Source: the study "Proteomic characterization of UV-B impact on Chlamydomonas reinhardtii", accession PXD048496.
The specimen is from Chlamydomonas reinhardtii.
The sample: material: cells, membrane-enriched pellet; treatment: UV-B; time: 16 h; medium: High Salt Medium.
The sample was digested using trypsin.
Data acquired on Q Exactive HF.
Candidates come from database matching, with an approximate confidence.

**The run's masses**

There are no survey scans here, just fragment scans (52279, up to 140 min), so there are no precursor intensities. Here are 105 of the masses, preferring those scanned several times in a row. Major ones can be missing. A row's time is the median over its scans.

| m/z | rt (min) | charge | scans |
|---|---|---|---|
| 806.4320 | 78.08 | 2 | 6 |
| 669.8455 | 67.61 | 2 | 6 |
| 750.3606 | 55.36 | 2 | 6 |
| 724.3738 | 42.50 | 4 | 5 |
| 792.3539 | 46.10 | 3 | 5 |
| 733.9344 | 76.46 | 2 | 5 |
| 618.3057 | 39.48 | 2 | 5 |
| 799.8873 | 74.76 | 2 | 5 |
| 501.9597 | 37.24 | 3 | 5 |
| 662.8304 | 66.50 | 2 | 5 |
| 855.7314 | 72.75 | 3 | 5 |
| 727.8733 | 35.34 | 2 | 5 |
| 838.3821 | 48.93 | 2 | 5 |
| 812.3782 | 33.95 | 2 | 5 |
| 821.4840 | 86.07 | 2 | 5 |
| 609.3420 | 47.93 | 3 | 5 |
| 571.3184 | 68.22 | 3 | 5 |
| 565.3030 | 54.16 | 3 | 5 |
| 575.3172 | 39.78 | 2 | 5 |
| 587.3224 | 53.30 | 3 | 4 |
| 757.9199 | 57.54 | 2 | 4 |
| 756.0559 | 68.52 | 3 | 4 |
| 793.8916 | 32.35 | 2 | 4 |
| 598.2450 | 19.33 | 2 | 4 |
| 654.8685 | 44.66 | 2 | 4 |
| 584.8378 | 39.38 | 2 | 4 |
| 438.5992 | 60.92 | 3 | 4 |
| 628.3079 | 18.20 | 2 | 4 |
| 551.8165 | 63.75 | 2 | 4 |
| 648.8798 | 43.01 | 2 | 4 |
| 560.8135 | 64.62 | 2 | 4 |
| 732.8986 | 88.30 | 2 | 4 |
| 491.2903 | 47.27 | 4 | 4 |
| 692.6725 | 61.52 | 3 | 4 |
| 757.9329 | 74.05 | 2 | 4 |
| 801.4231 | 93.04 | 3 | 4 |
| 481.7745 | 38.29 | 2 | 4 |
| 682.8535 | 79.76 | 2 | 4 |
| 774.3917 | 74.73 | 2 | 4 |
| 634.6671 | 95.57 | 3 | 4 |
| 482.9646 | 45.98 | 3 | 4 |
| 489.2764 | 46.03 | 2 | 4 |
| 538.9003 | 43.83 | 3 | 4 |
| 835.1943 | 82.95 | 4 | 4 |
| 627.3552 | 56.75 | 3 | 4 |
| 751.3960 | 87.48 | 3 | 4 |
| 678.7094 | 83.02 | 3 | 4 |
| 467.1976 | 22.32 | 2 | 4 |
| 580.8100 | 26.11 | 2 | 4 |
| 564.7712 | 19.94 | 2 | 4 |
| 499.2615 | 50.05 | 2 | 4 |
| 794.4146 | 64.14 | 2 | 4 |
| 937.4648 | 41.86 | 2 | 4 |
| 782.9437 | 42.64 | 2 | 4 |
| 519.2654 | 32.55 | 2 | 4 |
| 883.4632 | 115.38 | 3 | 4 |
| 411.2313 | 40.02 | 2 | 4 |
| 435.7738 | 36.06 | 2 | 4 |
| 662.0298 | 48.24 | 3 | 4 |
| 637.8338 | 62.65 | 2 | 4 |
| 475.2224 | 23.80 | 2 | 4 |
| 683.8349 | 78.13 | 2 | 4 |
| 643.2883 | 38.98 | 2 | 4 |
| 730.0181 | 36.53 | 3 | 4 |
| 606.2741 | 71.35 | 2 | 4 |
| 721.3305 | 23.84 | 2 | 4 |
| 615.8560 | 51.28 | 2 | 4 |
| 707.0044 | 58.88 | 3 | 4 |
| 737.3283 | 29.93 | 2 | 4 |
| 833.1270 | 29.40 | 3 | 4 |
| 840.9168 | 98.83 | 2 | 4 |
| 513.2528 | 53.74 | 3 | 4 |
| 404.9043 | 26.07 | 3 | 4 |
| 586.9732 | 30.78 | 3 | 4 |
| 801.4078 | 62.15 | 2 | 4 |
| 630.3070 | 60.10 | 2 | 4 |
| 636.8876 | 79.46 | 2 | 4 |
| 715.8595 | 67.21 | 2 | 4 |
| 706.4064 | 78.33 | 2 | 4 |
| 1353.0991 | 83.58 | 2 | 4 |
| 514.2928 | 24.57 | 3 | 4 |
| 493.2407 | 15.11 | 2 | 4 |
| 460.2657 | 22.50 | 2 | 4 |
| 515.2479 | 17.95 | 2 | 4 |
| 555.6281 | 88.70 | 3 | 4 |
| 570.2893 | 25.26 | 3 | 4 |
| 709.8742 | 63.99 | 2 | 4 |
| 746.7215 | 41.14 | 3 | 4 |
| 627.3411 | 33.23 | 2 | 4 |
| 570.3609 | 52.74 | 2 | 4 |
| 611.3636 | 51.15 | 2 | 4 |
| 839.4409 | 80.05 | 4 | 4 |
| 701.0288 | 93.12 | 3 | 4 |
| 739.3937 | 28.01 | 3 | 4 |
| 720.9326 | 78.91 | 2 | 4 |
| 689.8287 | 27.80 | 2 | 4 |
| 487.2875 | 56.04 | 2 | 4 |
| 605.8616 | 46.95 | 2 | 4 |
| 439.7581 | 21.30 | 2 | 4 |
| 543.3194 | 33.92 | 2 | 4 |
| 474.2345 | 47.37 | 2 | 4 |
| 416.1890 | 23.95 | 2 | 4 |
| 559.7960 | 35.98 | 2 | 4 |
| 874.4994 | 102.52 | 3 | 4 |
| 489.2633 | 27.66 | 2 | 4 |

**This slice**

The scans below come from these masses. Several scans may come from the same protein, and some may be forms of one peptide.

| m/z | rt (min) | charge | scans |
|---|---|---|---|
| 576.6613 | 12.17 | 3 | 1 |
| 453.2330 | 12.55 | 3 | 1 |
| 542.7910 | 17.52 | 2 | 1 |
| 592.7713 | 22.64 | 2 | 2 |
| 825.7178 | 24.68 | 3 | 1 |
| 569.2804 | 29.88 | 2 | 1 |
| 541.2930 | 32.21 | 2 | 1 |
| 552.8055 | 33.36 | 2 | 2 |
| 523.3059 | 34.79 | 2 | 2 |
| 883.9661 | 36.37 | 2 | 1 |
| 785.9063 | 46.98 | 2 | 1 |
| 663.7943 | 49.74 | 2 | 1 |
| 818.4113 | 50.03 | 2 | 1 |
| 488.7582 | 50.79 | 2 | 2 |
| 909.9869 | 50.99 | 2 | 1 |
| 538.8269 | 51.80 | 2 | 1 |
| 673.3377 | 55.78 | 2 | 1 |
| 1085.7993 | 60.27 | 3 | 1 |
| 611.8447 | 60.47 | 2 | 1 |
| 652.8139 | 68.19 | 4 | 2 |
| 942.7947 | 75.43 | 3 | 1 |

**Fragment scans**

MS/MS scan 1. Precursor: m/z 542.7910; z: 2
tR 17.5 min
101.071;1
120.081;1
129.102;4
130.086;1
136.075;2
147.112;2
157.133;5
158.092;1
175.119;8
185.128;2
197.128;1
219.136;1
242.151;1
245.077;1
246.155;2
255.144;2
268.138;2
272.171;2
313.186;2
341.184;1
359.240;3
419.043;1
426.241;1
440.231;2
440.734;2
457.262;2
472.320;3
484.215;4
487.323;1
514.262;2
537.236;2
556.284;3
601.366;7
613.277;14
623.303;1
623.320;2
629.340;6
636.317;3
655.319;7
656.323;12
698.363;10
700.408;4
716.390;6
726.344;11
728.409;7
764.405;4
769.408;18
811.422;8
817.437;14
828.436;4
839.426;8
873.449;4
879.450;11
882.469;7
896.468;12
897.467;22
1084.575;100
Explained peaks:
175.119	y1
246.155	y2
359.240	y3
472.320	y4
601.366	y5
716.390	y6
817.437	y7
268.138	b2
484.215	b4
726.344	b6
839.426	b7
158.092	y1-NH3
1084.575	parent
101.071	immonium Q
Best match: [-17.0265]-QRTDELLAR (0.99)

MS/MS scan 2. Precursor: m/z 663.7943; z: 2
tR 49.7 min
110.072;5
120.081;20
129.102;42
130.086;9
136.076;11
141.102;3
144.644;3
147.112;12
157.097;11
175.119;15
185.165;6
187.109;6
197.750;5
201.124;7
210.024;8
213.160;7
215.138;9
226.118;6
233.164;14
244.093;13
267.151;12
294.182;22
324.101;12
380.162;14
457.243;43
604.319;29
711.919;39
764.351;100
Explained peaks:
147.112	y1
294.182	y2
457.243	y3
604.319	y4
764.351	y5
157.097	b2
130.086	y1-NH3
129.102	a2
244.093	internal DQ
324.101	internal YC[+57.0215]
120.081	immonium F
136.076	immonium Y
Best match: GVDQYC[+57.0215]FYFK (0.99)

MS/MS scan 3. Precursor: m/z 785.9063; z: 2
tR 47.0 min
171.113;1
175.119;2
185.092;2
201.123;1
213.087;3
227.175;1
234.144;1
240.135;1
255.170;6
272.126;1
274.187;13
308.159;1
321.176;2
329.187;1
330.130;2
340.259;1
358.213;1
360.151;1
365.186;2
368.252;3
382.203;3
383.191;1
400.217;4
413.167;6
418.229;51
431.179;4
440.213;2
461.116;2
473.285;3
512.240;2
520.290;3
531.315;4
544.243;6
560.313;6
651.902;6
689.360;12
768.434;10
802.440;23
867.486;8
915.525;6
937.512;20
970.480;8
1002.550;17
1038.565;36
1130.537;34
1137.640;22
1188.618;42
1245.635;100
Explained peaks:
175.119	y1
473.285	y5
560.313	y6
689.360	y7
802.440	y8
915.525	y9
1002.550	y10
1188.618	y12
1245.635	y13
213.087	b2
383.191	b4
440.213	b5
308.159	b3-H2O
365.186	b4-H2O
185.092	a2
171.113	internal LG
201.123	internal SL
227.175	internal LI
Best match: DPLGGESLIESGVAAR (0.99)

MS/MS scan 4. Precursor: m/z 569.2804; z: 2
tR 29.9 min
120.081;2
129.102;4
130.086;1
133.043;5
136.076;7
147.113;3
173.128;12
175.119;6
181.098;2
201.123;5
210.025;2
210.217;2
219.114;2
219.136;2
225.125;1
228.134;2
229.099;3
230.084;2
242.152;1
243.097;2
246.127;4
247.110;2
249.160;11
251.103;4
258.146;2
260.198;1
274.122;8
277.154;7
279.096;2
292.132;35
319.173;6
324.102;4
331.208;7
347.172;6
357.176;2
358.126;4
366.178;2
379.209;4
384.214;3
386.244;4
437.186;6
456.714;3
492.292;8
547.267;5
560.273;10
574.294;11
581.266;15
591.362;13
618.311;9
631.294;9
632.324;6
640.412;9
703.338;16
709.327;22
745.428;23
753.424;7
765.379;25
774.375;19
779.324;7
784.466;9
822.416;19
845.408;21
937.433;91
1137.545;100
Explained peaks:
175.119	y1
319.173	y3
581.266	y5
709.327	y6
822.416	y7
937.433	y8
201.123	b2
173.128	a2
560.273	parent-H2O++
357.176	internal DLQ
120.081	immonium F
Best match: SIDLQFDGSR (0.99)
Probably mixed in: AVHALVPGLAAEQDGVR, charge 3, m/z 568.31; its peaks: y3 331.208, b4 379.209, b5 492.292, y5 574.294, b6 591.362, y6 703.338, y7 774.375, y8 845.408

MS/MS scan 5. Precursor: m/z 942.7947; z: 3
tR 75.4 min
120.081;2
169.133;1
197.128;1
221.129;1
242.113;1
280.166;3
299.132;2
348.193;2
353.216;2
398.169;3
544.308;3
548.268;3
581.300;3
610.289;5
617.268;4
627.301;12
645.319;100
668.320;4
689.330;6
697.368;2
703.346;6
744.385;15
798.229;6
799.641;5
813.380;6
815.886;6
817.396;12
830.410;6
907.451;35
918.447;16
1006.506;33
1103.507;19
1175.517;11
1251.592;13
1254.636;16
Explained peaks:
548.268	y5
645.319	y6
744.385	y7
907.451	y8
1254.636	y11
348.193	b3
830.410	b8-NH3
1175.517	b11-NH3
169.133	internal PV-CO
197.128	internal PV
398.169	internal PGEN
544.308	internal PVTFV
120.081	immonium F
Best match: LSFTNNAVANC[+57.0215]PSPVTFVYVPGENTK (0.90)
Probably mixed in: SGPYGQIFRPDNFVFGQTGAGNNWAK, charge 3, m/z 943.46; its peaks: b3 242.113, y8 817.396, y9 918.447, b9 1006.506

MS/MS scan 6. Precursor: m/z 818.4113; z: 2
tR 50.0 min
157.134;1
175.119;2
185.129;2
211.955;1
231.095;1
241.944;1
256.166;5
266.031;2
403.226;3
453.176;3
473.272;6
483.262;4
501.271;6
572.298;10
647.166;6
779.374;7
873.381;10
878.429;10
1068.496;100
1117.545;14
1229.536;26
Explained peaks:
175.119	y1
1068.496	y9
185.129	b2
256.166	b3
157.134	a2
Best match: ALAAQLFNAEDAM[+15.9949]VR (0.90)

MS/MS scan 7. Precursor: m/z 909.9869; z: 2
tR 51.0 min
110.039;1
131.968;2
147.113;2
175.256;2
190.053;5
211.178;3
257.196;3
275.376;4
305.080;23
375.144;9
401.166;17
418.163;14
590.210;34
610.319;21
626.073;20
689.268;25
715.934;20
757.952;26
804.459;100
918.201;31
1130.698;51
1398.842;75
Explained peaks:
147.113	y1
804.459	y7
1130.698	y10
757.952	y14++
190.053	b1
305.080	b2
418.163	b3
590.210	b5
689.268	b6
401.166	internal DLGD
Best match: [+42.0106]-M[+15.9949]DLGDVVVKPVKDFAK (0.90)

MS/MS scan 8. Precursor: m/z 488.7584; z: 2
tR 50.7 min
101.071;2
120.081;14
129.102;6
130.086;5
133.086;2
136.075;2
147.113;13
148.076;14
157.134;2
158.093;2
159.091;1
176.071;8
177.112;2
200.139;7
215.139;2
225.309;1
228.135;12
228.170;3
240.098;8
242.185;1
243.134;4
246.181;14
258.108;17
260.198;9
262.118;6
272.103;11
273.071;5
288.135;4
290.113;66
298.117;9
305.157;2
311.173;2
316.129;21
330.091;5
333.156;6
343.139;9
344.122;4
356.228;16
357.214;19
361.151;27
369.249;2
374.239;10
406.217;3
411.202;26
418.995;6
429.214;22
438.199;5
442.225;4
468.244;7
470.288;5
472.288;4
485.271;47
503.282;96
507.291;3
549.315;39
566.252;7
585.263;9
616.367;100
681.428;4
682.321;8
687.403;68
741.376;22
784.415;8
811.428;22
Explained peaks:
147.113	y1
246.181	y2
374.239	y3
503.282	y4
616.367	y5
687.403	y6
176.071	b1
290.113	b2
361.151	b3
129.102	y1-H2O
130.086	y1-NH3
228.170	y2-H2O
356.228	y3-H2O
357.214	y3-NH3
485.271	y4-H2O
784.415	y7-NH3
272.103	b2-H2O
343.139	b3-H2O
344.122	b3-NH3
585.263	b5-H2O
148.076	a1
262.118	a2
333.156	a3
200.139	internal QV-CO
215.139	internal LE-CO
228.135	internal QV
240.098	internal EQ-H2O
243.134	internal LE
258.108	internal EQ
101.071	immonium Q
120.081	immonium F
Best match: [+27.9949]-FNALEQVK (0.85) or something unlisted (0.15)

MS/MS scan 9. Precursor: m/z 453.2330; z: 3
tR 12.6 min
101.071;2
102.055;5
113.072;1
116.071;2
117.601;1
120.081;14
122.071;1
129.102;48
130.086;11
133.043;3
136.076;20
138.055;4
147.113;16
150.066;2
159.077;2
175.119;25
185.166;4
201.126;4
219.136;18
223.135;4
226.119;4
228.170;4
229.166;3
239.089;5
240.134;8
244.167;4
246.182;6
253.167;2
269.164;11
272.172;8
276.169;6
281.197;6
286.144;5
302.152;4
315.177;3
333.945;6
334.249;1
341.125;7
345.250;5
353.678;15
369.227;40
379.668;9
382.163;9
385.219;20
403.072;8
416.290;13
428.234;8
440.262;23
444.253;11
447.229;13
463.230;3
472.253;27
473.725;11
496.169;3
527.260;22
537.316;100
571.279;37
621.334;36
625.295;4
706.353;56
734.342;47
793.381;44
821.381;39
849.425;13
Explained peaks:
175.119	y1
272.172	y2
369.227	y3
440.262	y4
537.316	y5
269.164	y5++
571.279	b5
286.144	b5++
734.342	b6
821.381	b7
253.167	b2-NH3
706.353	a6
793.381	a7
447.229	parent-H2O+++
102.055	immonium E
136.076	immonium Y
Best match: LREDGYSPAPPR (0.99)

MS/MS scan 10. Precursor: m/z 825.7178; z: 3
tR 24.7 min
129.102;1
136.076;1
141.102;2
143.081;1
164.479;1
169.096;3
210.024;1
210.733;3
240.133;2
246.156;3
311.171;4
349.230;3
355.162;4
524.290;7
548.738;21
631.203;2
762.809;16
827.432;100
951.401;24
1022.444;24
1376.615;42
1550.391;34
Explained peaks:
951.401	y8
1022.444	y9
1376.615	y13
143.081	b2
311.171	b4
524.290	b7
240.133	internal AAP
355.162	internal PAAD
Best match: AAAPAAAATSSASAPAADADNDDAFVR (0.60) or something unlisted (0.40)

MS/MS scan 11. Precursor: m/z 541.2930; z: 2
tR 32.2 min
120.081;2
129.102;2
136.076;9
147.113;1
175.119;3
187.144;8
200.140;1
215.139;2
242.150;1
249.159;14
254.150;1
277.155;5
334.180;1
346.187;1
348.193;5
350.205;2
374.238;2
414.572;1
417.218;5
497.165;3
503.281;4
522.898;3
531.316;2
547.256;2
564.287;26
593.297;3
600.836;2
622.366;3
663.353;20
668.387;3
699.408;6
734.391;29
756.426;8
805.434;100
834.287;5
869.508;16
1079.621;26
Explained peaks:
175.119	y1
346.187	y3
417.218	y4
564.287	y5
663.353	y6
734.391	y7
805.434	y8
277.155	b2
348.193	b3
547.256	y5-NH3
249.159	a2
242.150	internal AAV
120.081	immonium F
136.076	immonium Y
Best match: YLAAVFAGNR (0.99)

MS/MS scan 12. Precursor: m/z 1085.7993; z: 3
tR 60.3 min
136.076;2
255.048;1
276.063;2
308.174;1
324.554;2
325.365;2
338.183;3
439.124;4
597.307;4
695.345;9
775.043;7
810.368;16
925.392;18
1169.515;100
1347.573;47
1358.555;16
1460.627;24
Explained peaks:
338.183	y2
695.345	y6
810.368	y7
925.392	y8
1169.515	y10
1347.573	b12
276.063	internal DC[+57.0215]
439.124	internal YC[+57.0215]D
136.076	immonium Y
Best match: ALASHIC[+57.0215]VDC[+57.0215]GYIYC[+57.0215]DSTPFDDTAANYR (0.60) or something unlisted (0.40)

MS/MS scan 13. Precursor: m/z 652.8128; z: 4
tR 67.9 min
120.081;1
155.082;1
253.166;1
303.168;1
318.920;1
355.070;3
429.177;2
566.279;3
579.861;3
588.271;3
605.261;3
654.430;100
Explained peaks: no ion series assigned
Best match: not identified

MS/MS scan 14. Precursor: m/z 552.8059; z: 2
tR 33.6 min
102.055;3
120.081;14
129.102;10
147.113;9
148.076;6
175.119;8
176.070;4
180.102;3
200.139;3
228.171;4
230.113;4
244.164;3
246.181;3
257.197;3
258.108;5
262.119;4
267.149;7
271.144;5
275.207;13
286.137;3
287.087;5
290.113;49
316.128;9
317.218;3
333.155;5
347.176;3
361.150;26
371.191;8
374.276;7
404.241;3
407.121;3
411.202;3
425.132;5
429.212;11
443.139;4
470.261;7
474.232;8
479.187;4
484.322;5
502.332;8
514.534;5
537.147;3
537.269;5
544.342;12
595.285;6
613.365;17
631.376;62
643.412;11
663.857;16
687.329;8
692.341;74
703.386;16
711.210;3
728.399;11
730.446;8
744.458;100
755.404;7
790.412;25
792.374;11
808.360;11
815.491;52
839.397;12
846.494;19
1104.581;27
Relative to scan 8, this peptide measures about 128.09 Da heavier. Recurring here: scan 8's b1, b2, b3 and y1. Shifted by that mass: that scan's y2 to 374.276 (y3 here), y3 to 502.332 (y4 here), y4 to 631.376 (y5 here), y5 to 744.458 (y6 here), y6 to 815.491 (y7 here).
Explained peaks:
147.113	y1
275.207	y2
374.276	y3
502.332	y4
631.376	y5
744.458	y6
815.491	y7
176.070	b1
290.113	b2
361.150	b3
474.232	b4
129.102	y1-H2O
257.197	y2-H2O
484.322	y4-H2O
613.365	y5-H2O
148.076	a1
262.119	a2
333.155	a3
228.171	internal VK
230.113	internal EQ-CO
258.108	internal EQ
371.191	internal LEQ
470.261	internal LEQV
102.055	immonium E
120.081	immonium F
Best match: [+27.9949]-FNALEQVKK (0.90)

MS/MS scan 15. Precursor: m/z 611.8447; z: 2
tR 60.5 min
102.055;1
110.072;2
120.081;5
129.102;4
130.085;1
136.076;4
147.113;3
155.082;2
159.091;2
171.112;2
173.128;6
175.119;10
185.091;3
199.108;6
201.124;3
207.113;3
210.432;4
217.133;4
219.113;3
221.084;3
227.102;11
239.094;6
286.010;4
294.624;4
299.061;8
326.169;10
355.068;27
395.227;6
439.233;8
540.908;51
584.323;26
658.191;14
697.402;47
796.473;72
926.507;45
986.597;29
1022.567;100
Explained peaks:
175.119	y1
584.323	y4
697.402	y5
796.473	y6
1022.567	y8
201.124	b2
173.128	a2
171.112	internal TP-CO
199.108	internal TP
227.102	internal PE
326.169	internal PEV
102.055	immonium E
120.081	immonium F
136.076	immonium Y
Best match: VTPEVLVFYR (0.98)

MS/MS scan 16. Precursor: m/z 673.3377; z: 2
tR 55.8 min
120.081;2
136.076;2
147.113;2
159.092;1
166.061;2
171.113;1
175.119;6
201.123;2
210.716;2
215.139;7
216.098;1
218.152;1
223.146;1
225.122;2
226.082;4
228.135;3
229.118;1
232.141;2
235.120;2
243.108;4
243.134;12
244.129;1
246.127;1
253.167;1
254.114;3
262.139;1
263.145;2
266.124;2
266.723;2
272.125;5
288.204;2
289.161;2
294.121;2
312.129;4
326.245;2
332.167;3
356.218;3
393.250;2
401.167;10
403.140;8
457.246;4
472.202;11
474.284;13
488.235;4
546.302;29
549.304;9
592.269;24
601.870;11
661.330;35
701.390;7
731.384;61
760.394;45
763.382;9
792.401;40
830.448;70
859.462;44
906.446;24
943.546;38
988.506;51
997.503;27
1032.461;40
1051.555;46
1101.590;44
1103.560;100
Explained peaks:
175.119	y1
288.204	y2
474.284	y3
731.384	y6
830.448	y7
943.546	y8
1103.560	y9
243.108	b2
403.140	b3
226.082	b2-NH3
159.092	immonium W
Best match: NQC[+57.0215]LVAADWLR (0.99)

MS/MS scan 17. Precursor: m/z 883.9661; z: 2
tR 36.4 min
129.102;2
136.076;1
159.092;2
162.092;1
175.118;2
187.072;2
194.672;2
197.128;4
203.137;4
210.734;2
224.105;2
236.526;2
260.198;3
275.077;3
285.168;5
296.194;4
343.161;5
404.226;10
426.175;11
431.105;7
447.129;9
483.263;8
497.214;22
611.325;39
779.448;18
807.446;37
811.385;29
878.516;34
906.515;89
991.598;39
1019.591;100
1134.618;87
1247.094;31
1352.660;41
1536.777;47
Explained peaks:
203.137	y2
285.168	b3
483.263	b5
611.325	b6
807.446	b8
404.226	b8++
906.515	b9
1019.591	b10
1134.618	b11
779.448	a8
878.516	a9
991.598	a10
197.128	internal PV
275.077	internal NC[+57.0215]
296.194	internal PVV
343.161	internal IDN
447.129	internal DNC[+57.0215]G
Best match: GARPTQPVVIDNC[+57.0215]GVLA (0.99)

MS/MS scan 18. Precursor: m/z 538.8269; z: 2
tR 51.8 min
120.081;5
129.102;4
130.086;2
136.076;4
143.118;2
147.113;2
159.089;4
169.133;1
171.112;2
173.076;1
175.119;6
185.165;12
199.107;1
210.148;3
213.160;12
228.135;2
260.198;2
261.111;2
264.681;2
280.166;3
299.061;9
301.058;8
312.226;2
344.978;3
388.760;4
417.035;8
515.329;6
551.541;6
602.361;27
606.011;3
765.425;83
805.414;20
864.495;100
Explained peaks:
175.119	y1
515.329	y4
602.361	y5
765.425	y6
864.495	y7
213.160	b2
312.226	b3
185.165	a2
228.135	internal LN
136.076	immonium Y
Best match: VLVYSLLNR (0.99)

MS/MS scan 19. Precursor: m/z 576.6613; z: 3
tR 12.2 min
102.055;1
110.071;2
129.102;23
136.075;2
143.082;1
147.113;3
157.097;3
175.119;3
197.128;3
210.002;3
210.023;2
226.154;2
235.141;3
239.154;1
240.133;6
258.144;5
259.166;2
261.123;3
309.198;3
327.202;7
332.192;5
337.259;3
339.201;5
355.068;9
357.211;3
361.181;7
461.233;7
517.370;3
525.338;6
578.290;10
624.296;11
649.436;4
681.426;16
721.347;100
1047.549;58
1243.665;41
Explained peaks:
147.113	y1
332.192	y3
461.233	y4
624.296	y5
721.347	y6
361.181	y6++
1047.549	y9
1243.665	y11
157.097	b2
258.144	b3
357.211	b4
681.426	b7
240.133	b3-H2O
339.201	b4-H2O
129.102	a2
197.128	internal PV
226.154	internal KP
261.123	internal PY
327.202	internal PTK
102.055	immonium E
136.075	immonium Y
Best match: GVTVKPVPTKPYEGQK (0.99)

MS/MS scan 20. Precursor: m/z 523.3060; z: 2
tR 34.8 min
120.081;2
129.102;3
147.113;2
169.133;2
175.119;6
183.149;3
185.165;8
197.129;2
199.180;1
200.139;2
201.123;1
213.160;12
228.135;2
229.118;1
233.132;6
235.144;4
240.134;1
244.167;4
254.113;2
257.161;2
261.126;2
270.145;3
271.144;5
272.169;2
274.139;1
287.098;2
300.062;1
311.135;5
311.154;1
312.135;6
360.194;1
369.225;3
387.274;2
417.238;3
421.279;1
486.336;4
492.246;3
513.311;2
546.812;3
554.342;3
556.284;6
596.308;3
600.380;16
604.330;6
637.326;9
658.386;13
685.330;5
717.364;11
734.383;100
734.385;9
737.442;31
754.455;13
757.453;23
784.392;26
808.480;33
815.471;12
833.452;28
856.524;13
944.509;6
Explained peaks:
175.119	y1
637.326	y5
734.383	y6
833.452	y7
213.160	b2
254.113	y4-NH3++
185.165	a2
Best match: VLVPLGYER (0.95)

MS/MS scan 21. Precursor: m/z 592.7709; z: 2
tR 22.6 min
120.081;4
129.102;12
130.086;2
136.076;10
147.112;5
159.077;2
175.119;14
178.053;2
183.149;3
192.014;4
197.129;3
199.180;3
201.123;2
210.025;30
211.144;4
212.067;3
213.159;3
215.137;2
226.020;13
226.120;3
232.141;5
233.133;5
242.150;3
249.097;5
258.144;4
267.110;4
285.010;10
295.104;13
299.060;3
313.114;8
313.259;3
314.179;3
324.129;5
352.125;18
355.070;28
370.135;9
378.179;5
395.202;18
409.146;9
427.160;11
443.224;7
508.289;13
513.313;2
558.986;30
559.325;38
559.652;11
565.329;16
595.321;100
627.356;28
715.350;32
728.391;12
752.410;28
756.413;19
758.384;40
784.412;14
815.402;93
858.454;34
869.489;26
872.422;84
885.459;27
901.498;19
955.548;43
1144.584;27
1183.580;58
Explained peaks:
175.119	y1
232.141	y2
395.202	y3
508.289	y4
595.321	y5
758.384	y6
815.402	y7
872.422	y8
212.067	b3
313.114	b4
370.135	b5
427.160	b6
378.179	y3-NH3
295.104	b4-H2O
352.125	b5-H2O
409.146	b6-H2O
159.077	internal GT
201.123	internal SI
136.076	immonium Y
Best match: GN[-17.0265]GTGGYSIYGR (0.70) or something unlisted (0.30)

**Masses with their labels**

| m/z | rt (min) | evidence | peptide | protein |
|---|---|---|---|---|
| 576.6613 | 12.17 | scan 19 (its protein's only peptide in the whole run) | GVTVKPVPTKPYEGQK | phosphoglucomutase (alpha-D-glucose-1,6-bisphosphate-dependent) (A8J8Z1) (rests on one peptide) |
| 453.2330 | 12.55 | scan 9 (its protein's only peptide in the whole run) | LREDGYSPAPPR | Ubiquitin-like domain-containing protein (A0A2K3DX87) (rests on one peptide) |
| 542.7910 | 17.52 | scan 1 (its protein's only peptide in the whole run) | [-17.0265]-QRTDELLAR | V-SNARE coiled-coil homology domain-containing protein (A0A2K3DTS0) (rests on one peptide) |
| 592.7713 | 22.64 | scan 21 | GN[-17.0265]GTGGYSIYGR (uncertain) | Peptidyl-prolyl cis-trans isomerase (A8IY43), if the peptide is right |
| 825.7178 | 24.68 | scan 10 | AAAPAAAATSSASAPAADADNDDAFVR (uncertain) | Uncharacterized protein (A8HXG8), if the peptide is right |
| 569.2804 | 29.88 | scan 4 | SIDLQFDGSR | Uncharacterized protein (A8I1Y7) |
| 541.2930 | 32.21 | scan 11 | YLAAVFAGNR | NADH:ubiquinone reductase (non-electrogenic) (A0A2K3CNE3) |
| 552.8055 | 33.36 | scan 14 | [+27.9949]-FNALEQVKK | psbE |
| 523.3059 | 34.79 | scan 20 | VLVPLGYER | 2-oxoadipate dioxygenase/decarboxylase (A0A2K3DKL5) |
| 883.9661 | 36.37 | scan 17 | GARPTQPVVIDNC[+57.0215]GVLA | Peptidyl-prolyl cis-trans isomerase (A8IY43) |
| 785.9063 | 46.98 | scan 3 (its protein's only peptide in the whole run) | DPLGGESLIESGVAAR | Proline dehydrogenase (A0A2K3E796) (rests on one peptide) |
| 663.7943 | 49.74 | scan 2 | GVDQYC[+57.0215]FYFK | NADH:ubiquinone reductase (non-electrogenic) (A0A2K3CNE3) |
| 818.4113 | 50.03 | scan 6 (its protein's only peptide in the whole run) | ALAAQLFNAEDAM[+15.9949]VR | Clp R domain-containing protein (A0A2K3D7B7) (rests on one peptide) |
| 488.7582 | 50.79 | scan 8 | [+27.9949]-FNALEQVK | psbE |
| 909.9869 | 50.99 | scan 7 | [+42.0106]-M[+15.9949]DLGDVVVKPVKDFAK | EZY23 |
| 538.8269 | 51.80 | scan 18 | VLVYSLLNR | Beta-adaptin appendage C-terminal subdomain domain-containing protein (A0A2K3DSP0) |
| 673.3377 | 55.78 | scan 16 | NQC[+57.0215]LVAADWLR | NADH:ubiquinone reductase (non-electrogenic) (A0A2K3CNE3) |
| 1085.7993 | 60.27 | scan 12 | ALASHIC[+57.0215]VDC[+57.0215]GYIYC[+57.0215]DSTPFDDTAANYR (uncertain) | Uncharacterized protein (A8IKN8), if the peptide is right |
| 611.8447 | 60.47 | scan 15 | VTPEVLVFYR | Uncharacterized protein (A8HXG8) |
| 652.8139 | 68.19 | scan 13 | not assigned | - |
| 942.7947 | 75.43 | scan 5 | LSFTNNAVANC[+57.0215]PSPVTFVYVPGENTK | Uncharacterized protein (A8IKN8) |

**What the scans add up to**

- Scans 2, 11 and 16: 3 peptides of NADH:ubiquinone reductase (non-electrogenic) (CHLRE_19g750547v5, A0A2K3CNE3). These scans cover residues 200-209, 539-548 and 614-624 of its 635 residues.
- Scans 8 and 14: 2 peptides of Cytochrome b559 subunit alpha (psbE, P48268). These scans cover residues 70-78 of its 82 residues.